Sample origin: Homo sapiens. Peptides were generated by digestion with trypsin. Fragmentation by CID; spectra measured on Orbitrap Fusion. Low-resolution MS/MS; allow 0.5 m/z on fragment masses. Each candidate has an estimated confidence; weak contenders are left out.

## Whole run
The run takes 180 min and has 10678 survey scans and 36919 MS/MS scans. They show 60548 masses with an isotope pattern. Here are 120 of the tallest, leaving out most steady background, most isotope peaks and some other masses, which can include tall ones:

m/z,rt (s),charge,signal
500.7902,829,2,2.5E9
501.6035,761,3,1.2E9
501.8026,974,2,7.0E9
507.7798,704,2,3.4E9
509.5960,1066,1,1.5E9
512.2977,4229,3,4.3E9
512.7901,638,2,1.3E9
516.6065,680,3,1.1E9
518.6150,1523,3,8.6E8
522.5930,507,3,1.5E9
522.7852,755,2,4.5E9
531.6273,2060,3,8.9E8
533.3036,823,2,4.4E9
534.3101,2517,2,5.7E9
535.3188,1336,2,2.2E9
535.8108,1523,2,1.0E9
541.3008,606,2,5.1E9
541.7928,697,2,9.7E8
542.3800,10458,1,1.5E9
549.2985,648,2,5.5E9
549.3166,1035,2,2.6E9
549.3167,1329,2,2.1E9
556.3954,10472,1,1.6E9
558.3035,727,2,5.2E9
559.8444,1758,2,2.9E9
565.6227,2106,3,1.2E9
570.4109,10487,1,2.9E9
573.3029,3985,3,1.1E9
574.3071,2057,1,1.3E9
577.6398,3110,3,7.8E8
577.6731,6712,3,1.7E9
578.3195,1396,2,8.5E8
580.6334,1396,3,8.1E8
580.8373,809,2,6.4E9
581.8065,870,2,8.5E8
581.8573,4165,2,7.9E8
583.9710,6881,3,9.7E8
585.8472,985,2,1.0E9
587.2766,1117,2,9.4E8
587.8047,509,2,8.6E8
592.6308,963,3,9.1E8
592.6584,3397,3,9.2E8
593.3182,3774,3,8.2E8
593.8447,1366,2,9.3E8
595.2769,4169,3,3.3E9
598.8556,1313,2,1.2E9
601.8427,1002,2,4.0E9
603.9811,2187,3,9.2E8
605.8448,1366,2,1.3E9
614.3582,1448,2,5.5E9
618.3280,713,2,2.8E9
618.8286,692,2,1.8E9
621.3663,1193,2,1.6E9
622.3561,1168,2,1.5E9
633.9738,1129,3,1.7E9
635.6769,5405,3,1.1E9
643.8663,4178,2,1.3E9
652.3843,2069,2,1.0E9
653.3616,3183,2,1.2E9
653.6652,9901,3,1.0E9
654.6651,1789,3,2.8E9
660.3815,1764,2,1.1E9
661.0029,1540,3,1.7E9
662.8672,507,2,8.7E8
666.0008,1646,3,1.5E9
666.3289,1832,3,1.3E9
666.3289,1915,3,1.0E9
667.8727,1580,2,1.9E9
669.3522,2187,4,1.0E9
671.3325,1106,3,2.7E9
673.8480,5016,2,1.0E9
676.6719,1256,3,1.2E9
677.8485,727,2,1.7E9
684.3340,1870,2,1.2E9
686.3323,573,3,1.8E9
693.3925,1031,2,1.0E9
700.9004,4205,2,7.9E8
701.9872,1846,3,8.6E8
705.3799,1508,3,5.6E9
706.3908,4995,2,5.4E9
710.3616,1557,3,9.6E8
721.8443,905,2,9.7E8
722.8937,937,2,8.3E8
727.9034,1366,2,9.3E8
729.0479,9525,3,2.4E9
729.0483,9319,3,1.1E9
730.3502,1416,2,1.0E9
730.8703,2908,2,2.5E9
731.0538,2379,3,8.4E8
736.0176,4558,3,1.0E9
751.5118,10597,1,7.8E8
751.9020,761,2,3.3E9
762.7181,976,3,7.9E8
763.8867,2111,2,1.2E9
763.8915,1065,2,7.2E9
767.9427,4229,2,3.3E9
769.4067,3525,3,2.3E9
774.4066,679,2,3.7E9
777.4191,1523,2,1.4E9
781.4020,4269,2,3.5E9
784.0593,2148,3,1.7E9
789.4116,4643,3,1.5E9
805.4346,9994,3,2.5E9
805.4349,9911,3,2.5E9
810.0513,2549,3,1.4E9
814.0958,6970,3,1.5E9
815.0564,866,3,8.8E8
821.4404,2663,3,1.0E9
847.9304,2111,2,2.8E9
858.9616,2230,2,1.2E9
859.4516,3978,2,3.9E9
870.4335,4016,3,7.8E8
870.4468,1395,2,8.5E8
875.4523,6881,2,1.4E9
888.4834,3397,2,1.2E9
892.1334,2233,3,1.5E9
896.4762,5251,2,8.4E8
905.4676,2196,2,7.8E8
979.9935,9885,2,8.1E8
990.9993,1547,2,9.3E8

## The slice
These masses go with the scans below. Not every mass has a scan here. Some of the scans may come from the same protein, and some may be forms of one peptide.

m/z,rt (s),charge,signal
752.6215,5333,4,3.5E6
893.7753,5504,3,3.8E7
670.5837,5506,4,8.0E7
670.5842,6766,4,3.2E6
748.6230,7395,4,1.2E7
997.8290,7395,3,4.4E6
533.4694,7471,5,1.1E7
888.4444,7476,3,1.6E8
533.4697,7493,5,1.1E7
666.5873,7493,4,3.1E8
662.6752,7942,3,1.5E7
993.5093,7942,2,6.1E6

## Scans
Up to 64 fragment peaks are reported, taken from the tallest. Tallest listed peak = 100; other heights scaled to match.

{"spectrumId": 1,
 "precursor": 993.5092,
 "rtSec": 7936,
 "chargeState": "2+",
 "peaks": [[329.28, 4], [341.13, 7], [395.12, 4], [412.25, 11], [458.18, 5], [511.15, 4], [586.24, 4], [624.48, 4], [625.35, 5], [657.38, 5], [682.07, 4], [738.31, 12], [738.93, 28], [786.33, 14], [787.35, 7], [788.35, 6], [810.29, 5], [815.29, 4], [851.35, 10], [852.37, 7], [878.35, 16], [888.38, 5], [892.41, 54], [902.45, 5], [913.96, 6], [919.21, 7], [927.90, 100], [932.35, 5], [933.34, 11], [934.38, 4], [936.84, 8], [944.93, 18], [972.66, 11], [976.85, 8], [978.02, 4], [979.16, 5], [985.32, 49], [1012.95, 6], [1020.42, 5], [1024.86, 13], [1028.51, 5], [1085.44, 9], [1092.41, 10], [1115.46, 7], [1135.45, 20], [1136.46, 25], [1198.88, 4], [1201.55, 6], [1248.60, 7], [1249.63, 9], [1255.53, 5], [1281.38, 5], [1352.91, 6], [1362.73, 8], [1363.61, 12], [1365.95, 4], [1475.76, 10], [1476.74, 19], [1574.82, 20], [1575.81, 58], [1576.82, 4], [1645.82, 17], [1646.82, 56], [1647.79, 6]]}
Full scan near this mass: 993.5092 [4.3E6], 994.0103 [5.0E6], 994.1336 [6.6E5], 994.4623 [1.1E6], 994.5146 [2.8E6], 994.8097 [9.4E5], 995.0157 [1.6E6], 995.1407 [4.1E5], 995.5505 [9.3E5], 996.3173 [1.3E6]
Annotation: 341.13 y3, 412.25 y4, 511.15 y5, 624.48 y6, 738.31 y7, 851.35 y8, 329.28 b1, 458.18 b2, 586.24 b3, 657.38 b4, 786.33 b5, 933.34 b6, 1020.42 b7, 1135.45 b8, 1248.60 b9, 1362.73 b10, 1475.76 b11, 1574.82 b12, 1645.82 b13, 892.41 b14(2+), 927.90 b15(2+), 395.12 y4-NH3, 985.32 parent-NH3(2+), 787.35 b5 iso1, 852.37 y8 iso1, 934.38 b6 iso1
Proposed sequence: (+229.16)-VEQAEFSDLNLVAHAN
Certainty: 99%

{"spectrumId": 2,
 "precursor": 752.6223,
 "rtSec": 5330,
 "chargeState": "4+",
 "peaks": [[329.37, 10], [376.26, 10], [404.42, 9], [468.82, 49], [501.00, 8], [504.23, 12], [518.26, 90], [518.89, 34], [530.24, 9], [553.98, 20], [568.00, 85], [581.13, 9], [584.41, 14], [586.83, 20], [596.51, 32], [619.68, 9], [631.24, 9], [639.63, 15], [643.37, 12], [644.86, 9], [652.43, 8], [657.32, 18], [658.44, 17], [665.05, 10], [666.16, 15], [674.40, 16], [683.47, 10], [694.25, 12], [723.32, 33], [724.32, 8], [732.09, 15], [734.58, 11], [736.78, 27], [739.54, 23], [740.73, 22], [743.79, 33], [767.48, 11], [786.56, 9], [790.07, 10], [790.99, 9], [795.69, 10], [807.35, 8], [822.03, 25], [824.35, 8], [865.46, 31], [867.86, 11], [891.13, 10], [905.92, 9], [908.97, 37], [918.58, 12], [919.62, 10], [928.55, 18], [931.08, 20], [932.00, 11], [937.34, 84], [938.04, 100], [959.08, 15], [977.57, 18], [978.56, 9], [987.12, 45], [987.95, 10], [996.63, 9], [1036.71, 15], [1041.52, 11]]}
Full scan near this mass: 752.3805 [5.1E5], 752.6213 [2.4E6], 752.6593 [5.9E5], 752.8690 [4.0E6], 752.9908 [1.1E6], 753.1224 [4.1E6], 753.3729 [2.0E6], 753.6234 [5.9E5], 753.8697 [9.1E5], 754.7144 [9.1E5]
Annotation: 376.26 y1, 822.03 y12(2+), 865.46 y13(2+), 908.97 y14(2+), 937.34 y15(2+), 987.12 y16(2+), 1036.71 y17(2+), 581.13 b5, 694.25 b6, 807.35 b7, 404.42 b7(2+), 468.82 b8(2+), 518.26 b9(2+), 568.00 b10(2+), 596.51 b11(2+), 683.47 b13(2+), 918.58 b17(2+) or b8-H2O
Proposed sequence: DGRDHIIEVVGSSM(+15.99)PLIGDHQDEDK(+229.16)
Certainty: 55%
Competing matches: DGRDHIIEVVGSSMP(+15.99)LIGDHQDEDK(+229.16) (45%)

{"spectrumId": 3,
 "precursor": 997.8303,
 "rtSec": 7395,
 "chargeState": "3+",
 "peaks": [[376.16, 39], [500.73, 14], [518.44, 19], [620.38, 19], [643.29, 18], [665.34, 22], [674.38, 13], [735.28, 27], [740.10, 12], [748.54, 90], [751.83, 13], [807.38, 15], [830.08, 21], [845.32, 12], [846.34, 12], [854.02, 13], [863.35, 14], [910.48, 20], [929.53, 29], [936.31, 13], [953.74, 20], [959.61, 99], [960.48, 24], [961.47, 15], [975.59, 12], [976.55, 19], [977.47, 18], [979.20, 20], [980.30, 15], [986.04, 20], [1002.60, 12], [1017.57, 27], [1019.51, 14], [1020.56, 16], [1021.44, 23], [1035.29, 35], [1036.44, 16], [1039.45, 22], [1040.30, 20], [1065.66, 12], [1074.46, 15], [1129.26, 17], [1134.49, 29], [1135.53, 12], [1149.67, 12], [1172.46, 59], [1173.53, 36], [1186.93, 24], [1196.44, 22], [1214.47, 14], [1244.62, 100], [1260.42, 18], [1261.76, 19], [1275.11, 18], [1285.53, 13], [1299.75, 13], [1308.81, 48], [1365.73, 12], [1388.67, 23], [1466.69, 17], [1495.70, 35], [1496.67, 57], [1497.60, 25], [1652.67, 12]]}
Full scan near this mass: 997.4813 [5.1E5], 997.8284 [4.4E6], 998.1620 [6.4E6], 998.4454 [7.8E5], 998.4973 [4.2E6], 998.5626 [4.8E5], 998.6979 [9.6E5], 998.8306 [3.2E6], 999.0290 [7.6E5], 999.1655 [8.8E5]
Annotation: 376.16 y1, 735.28 y4, 863.35 y5, 500.73 y6(2+), 1172.46 y8, 1285.53 y9, 643.29 y9(2+), 1495.70 y11, 929.53 y15(2+), 979.20 y16(2+), 1149.67 y19(2+), 1275.11 y21(2+), 959.61 y24(3+), 807.38 b7, 936.31 b8, 1035.29 b9, 518.44 b9(2+), 1134.49 b10, 1365.73 b13, 1496.67 b14, 854.02 b16(2+), 910.48 b17(2+), 1129.26 b21(2+), 1308.81 b24(2+), 1019.51 y17-H2O(2+), 674.38 b13-H2O(2+), 1299.75 b24-H2O(2+), 748.54 y11(2+) or b14(2+), 1036.44 b9 iso1, 1135.53 b10 iso1, 1173.53 y8 iso1, 1497.60 b14 iso1
Proposed sequence: DGRDHIIEVVGSSMPLIGDHQDEDK(+229.16)
Certainty: 99%

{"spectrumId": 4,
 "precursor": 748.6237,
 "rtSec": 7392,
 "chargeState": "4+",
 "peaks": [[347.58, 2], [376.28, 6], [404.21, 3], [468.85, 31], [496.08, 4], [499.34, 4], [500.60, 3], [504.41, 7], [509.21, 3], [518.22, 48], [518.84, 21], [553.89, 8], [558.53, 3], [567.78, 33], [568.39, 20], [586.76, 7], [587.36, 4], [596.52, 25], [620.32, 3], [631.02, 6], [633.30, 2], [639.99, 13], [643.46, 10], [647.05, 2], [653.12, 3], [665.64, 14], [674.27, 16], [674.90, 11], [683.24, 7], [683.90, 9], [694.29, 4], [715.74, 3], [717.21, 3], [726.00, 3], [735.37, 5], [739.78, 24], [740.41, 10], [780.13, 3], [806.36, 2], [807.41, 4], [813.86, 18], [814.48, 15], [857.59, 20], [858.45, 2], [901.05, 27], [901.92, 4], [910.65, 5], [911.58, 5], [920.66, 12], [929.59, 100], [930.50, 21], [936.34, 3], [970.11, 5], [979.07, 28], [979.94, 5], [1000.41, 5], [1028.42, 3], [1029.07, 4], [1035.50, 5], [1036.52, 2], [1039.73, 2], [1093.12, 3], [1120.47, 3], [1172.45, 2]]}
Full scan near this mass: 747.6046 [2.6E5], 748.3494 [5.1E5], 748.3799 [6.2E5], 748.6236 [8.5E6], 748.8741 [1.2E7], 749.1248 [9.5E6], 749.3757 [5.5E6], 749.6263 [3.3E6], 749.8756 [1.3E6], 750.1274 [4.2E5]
Same neutral mass as scan 3, in a different charge state and at about the same time. Recurring here: scan 3's b9(2+), b17(2+), y1, y4, y8, y9(2+), y15(2+) and y16(2+).
Annotation: 376.28 y1, 620.32 y3, 735.37 y4, 1000.41 y6, 1172.45 y8, 643.46 y9(2+), 813.86 y12(2+), 857.59 y13(2+), 901.05 y14(2+), 929.59 y15(2+), 979.07 y16(2+), 1093.12 y18(2+), 694.29 b6, 807.41 b7, 936.34 b8, 468.85 b8(2+), 1035.50 b9, 518.22 b9(2+), 567.78 b10(2+), 596.52 b11(2+), 639.99 b12(2+), 910.65 b17(2+), 920.66 y15-H2O(2+), 674.27 b13-H2O(2+), 1036.52 b9 iso1
Proposed sequence: DGRDHIIEVVGSSMPLIGDHQDEDK(+229.16)
Certainty: 99%

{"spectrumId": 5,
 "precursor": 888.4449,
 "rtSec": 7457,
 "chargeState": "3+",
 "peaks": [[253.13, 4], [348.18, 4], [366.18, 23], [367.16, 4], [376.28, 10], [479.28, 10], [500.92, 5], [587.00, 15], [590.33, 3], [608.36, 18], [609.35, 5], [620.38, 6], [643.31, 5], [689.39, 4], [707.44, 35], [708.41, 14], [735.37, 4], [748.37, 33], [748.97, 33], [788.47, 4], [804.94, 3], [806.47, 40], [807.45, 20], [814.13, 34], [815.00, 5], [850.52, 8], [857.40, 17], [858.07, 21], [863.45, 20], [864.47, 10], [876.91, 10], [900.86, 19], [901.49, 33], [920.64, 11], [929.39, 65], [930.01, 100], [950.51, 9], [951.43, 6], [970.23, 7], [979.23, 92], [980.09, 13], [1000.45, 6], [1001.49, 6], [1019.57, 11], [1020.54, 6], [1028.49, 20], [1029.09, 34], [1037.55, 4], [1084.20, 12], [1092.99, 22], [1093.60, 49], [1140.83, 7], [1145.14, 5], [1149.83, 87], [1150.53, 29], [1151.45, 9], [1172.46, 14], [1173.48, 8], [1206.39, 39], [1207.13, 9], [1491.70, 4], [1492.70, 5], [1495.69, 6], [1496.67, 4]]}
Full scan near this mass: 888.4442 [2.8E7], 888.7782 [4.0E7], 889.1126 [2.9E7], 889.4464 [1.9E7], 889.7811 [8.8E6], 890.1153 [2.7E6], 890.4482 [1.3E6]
Compared with scan 4, the neutral mass is about 328.15 Da lighter. Shared peaks include that scan's y6, y8, y9(2+), y12(2+), y13(2+), y15(2+), y16(2+) and y18(2+). Moved by the same mass: scan 4's b6 to 366.18 (b3 here), b7 to 479.28 (b4 here), b8 to 608.36 (b5 here), b9 to 707.44 (b6 here).
Annotation: 376.28 y1, 620.38 y3, 735.37 y4, 1000.45 y6, 500.92 y6(2+), 1172.46 y8, 587.00 y8(2+), 643.31 y9(2+), 1495.69 y11, 748.37 y11(2+), 814.13 y12(2+), 857.40 y13(2+), 929.39 y15(2+), 979.23 y16(2+), 1028.49 y17(2+), 1092.99 y18(2+), 1149.83 y19(2+), 1206.39 y20(2+), 253.13 b2, 366.18 b3, 479.28 b4, 608.36 b5, 707.44 b6, 806.47 b7, 950.51 b9, 1037.55 b10, 1491.70 b14, 804.94 y12-H2O(2+), 920.64 y15-H2O(2+), 1084.20 y18-H2O(2+), 348.18 b3-H2O, 590.33 b5-H2O, 689.39 b6-H2O, 788.47 b7-H2O, 1150.53 b11-H2O, 863.45 y5 or b8, 900.86 y14(2+) or b17(2+), 1019.57 b10-H2O or y17-H2O(2+), 367.16 b3 iso1, 609.35 b5 iso1, 708.41 b6 iso1, 807.45 b7 iso1, 951.43 b9 iso1, 1151.45 b11-H2O iso1, 1173.48 y8 iso1, 1496.67 y11 iso1
Proposed sequence: DHIIEVVGSSMPLIGDHQDEDK(+229.16)
Certainty: 99%

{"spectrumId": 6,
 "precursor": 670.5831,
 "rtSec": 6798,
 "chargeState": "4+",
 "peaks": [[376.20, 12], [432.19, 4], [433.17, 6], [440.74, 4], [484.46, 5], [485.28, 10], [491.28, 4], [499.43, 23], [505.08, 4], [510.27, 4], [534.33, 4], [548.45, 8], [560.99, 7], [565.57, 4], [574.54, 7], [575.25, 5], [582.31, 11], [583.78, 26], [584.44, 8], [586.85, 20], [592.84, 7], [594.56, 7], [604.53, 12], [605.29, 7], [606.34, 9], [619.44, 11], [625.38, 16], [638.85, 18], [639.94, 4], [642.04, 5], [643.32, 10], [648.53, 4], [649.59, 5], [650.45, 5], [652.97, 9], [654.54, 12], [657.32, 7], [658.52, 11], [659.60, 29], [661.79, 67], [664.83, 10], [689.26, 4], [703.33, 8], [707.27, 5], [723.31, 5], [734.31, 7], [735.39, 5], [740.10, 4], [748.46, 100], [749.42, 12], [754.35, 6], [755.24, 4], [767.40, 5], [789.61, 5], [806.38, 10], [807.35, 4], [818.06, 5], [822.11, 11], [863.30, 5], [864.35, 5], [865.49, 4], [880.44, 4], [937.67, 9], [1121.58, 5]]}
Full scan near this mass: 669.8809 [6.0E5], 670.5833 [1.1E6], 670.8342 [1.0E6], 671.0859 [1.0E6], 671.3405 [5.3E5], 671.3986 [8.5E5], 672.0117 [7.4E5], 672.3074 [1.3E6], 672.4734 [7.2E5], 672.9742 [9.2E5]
Compared with scan 5, the neutral mass is about 15.99 Da heavier. The peaks in common include scan 5's b6, b7, y1, y8(2+) and y11(2+). Moved by the same mass, divided by the ion's charge: scan 5's y12(2+) to 822.11, y15(2+) to 937.67.
Annotation: 376.20 y1, 491.28 y2, 586.85 y8(2+), 748.46 y11(2+), 499.43 y11(3+), 822.11 y12(2+), 548.45 y12(3+), 937.67 y15(2+), 625.38 y15(3+), 658.52 y16(3+), 707.27 b6, 806.38 b7, 592.84 b11(2+), 754.35 b14(2+), 583.78 b11-H2O(2+), 606.34 y14(3+) or b17(3+), 643.32 y9(2+) or b18-H2O(3+), 807.35 b7 iso1
Proposed sequence: DHIIEVVGSSM(+15.99)PLIGDHQDEDK(+229.16)
Certainty: 98%

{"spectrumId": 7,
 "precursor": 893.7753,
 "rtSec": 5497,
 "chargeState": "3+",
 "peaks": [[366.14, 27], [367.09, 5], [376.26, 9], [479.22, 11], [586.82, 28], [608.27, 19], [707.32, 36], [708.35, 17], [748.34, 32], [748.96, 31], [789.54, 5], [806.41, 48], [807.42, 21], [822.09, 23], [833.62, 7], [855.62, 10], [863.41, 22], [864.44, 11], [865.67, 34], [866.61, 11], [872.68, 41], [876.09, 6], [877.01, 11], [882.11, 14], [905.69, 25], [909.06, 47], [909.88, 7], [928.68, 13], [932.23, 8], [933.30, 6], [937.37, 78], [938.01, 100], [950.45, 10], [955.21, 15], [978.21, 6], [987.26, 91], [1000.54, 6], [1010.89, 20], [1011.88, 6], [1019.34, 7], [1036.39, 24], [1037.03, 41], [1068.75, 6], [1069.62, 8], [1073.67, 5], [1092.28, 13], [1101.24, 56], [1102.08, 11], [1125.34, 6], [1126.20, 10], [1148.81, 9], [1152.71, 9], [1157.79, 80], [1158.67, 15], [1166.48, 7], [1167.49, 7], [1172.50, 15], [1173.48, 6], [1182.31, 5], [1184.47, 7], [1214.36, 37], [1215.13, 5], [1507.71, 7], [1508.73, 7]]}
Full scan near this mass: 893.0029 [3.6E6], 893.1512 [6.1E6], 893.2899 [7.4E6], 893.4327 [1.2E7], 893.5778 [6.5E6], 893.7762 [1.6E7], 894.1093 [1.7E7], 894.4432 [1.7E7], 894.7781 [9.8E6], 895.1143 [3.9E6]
Same neutral mass as scan 6, in a different charge state, but 22 min earlier. The peaks in common include that scan's b6, b7, y1, y8(2+), y11(2+), y12(2+) and y15(2+).
Annotation: 376.26 y1, 1000.54 y6, 1172.50 y8, 586.82 y8(2+), 748.34 y11(2+), 822.09 y12(2+), 865.67 y13(2+), 937.37 y15(2+), 987.26 y16(2+), 1036.39 y17(2+), 1101.24 y18(2+), 1157.79 y19(2+), 1214.36 y20(2+), 855.62 y21(3+), 366.14 b3, 479.22 b4, 608.27 b5, 707.32 b6, 806.41 b7, 950.45 b9, 1184.47 b11, 1507.71 b14, 1152.71 b21(2+), 1166.48 b11-H2O, 863.41 y5 or b8, 909.06 y14(2+) or b17(2+), 367.09 b3 iso1, 708.35 b6 iso1, 807.42 b7 iso1, 1173.48 y8 iso1, 1508.73 b14 iso1
Proposed sequence: DHIIEVVGSSM(+15.99)PLIGDHQDEDK(+229.16)
Certainty: 98%

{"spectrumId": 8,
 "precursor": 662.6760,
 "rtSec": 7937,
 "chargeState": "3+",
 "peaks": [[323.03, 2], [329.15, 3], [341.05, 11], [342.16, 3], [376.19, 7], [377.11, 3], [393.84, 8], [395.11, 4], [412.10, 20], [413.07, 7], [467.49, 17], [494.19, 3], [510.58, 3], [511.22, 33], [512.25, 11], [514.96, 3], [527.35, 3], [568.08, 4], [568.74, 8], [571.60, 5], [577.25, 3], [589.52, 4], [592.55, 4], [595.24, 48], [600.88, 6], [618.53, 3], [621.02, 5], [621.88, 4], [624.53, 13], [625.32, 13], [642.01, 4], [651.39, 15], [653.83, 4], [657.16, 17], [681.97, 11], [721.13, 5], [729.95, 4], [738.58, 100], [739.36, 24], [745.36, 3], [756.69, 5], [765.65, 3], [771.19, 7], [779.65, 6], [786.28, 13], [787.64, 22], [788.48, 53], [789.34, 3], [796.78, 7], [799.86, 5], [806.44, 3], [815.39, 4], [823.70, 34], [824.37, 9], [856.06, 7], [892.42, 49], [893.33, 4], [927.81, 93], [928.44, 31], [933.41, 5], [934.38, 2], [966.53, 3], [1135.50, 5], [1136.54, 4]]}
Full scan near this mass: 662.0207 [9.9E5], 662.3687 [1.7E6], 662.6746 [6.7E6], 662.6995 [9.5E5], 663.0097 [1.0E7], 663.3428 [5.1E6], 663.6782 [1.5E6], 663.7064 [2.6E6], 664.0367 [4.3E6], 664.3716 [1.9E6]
The same neutral mass as scan 1, in a different charge state and at about the same time. Recurring here: scan 1's b5, b6, b8, b14(2+), b15(2+), y3, y4 and y5.
Annotation: 341.05 y3, 412.10 y4, 511.22 y5, 966.53 y9, 527.35 y10(2+), 600.88 y11(2+), 329.15 b1, 657.16 b4, 786.28 b5, 933.41 b6, 467.49 b6(2+), 1135.50 b8, 625.32 b9(2+), 681.97 b10(2+), 738.58 b11(2+), 787.64 b12(2+), 823.70 b13(2+), 892.42 b14(2+), 927.81 b15(2+), 323.03 y3-H2O, 395.11 y4-NH3, 494.19 y5-NH3, 413.07 y4 iso1, 512.25 y5 iso1, 934.38 b6 iso1, 1136.54 b8 iso1
Proposed sequence: (+229.16)-VEQAEFSDLNLVAHAN
Certainty: 99%

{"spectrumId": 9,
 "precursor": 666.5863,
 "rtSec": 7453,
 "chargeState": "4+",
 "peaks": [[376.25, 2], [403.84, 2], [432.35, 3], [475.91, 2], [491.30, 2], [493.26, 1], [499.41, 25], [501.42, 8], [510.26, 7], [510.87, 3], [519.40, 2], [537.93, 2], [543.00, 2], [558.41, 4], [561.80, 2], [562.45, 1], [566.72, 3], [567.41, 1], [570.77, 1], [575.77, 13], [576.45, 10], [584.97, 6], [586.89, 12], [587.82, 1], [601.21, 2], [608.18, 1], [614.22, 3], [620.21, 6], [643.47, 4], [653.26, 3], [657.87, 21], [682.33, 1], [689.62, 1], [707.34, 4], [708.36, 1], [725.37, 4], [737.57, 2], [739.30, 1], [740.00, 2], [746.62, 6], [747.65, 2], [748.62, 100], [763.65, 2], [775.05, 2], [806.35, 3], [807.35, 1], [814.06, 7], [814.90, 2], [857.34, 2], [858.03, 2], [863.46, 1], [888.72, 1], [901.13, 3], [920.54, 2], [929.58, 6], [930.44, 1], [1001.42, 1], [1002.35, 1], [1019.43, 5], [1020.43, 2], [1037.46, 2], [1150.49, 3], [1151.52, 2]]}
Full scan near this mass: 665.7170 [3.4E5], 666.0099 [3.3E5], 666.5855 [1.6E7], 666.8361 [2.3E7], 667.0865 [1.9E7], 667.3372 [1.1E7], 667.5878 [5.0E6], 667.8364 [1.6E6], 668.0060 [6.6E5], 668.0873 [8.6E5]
The same neutral mass as scan 5, in a different charge state and at about the same time. Shared peaks include that scan's b6, b7, y8(2+), y11(2+), y12(2+), y13(2+) and y15(2+).
Annotation: 491.30 y2, 558.41 y7(2+), 586.89 y8(2+), 748.62 y11(2+), 499.41 y11(3+), 814.06 y12(2+), 857.34 y13(2+), 929.58 y15(2+), 707.34 b6, 806.35 b7, 403.84 b7(2+), 519.40 b10(2+), 584.97 b11(2+), 746.62 b14(2+), 775.05 b15(2+), 1150.49 b11-H2O, 575.77 b11-H2O(2+), 708.36 b6 iso1, 807.35 b7 iso1, 1151.52 b11-H2O iso1
Proposed sequence: DHIIEVVGSSMPLIGDHQDEDK(+229.16)
Certainty: 99%

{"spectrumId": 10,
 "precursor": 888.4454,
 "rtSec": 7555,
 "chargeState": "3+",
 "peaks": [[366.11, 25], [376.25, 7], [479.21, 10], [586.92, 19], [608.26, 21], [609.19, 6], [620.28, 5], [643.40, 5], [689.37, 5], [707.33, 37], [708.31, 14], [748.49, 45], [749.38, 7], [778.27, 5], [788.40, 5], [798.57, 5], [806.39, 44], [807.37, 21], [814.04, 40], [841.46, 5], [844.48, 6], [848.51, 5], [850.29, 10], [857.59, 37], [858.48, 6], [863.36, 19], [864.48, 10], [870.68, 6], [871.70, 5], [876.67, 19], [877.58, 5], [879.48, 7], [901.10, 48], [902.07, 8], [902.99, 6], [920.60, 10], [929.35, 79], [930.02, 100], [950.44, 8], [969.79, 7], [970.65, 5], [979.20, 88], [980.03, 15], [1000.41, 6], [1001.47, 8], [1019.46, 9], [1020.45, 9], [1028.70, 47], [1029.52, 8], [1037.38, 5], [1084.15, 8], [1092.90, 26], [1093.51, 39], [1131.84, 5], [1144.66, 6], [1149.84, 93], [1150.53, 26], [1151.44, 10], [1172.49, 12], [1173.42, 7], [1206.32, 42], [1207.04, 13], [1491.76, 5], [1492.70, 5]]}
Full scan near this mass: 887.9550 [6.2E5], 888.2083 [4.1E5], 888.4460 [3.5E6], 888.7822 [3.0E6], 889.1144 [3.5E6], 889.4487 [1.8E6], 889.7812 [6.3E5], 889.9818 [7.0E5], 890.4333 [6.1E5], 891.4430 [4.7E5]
Same precursor as scan 5, but 2 min later. Shared peaks include scan 5's y11(2+), y12(2+), y13(2+), y15(2+), y16(2+), y17(2+), y19(2+) and y20(2+).
Annotation: 376.25 y1, 620.28 y3, 863.36 y5, 1000.41 y6, 1172.49 y8, 586.92 y8(2+), 643.40 y9(2+), 748.49 y11(2+), 814.04 y12(2+), 857.59 y13(2+), 929.35 y15(2+), 979.20 y16(2+), 1028.70 y17(2+), 1093.51 y18(2+), 1149.84 y19(2+), 1206.32 y20(2+), 850.29 y21(3+), 366.11 b3, 479.21 b4, 608.26 b5, 707.33 b6, 806.39 b7, 950.44 b9, 1037.38 b10, 1491.76 b14, 1144.66 b21(2+), 848.51 y13-H2O(2+), 920.60 y15-H2O(2+), 1084.15 y18-H2O(2+), 689.37 b6-H2O, 788.40 b7-H2O, 1150.53 b11-H2O, 901.10 b17(2+) or y14(2+), 1019.46 b10-H2O or y17-H2O(2+), 1020.45 b10-NH3 or y17-NH3(2+), 609.19 b5 iso1, 708.31 b6 iso1, 807.37 b7 iso1, 864.48 y5 iso1, 1151.44 b11-H2O iso1, 1173.42 y8 iso1, 1492.70 b14 iso1
Proposed sequence: DHIIEVVGSSMPLIGDHQDEDK(+229.16)
Certainty: 99%

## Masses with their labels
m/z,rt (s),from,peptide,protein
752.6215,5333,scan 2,DGRDHIIEVVGSSM(+15.99)PLIGDHQDEDK(+229.16) (site uncertain),SYN1
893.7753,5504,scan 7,DHIIEVVGSSM(+15.99)PLIGDHQDEDK(+229.16),SYN1
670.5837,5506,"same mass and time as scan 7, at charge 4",DHIIEVVGSSM(+15.99)PLIGDHQDEDK(+229.16),SYN1
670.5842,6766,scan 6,DHIIEVVGSSM(+15.99)PLIGDHQDEDK(+229.16),SYN1
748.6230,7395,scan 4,DGRDHIIEVVGSSMPLIGDHQDEDK(+229.16),SYN1
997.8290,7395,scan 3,DGRDHIIEVVGSSMPLIGDHQDEDK(+229.16),SYN1
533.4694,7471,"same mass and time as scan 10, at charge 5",DHIIEVVGSSMPLIGDHQDEDK(+229.16),SYN1
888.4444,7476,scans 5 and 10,DHIIEVVGSSMPLIGDHQDEDK(+229.16),SYN1
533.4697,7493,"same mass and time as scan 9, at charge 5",DHIIEVVGSSMPLIGDHQDEDK(+229.16),SYN1
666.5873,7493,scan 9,DHIIEVVGSSMPLIGDHQDEDK(+229.16),SYN1
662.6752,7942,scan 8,(+229.16)-VEQAEFSDLNLVAHAN,SYN1
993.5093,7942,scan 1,(+229.16)-VEQAEFSDLNLVAHAN,SYN1

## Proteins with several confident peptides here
- Scans 1, 2, 3, 4, 5, 6, 7, 8, 9 and 10: 3 peptides of Synapsin-1 (SYN1, P17600). These scans cover residues 143-158 and 379-403 of its 705 residues.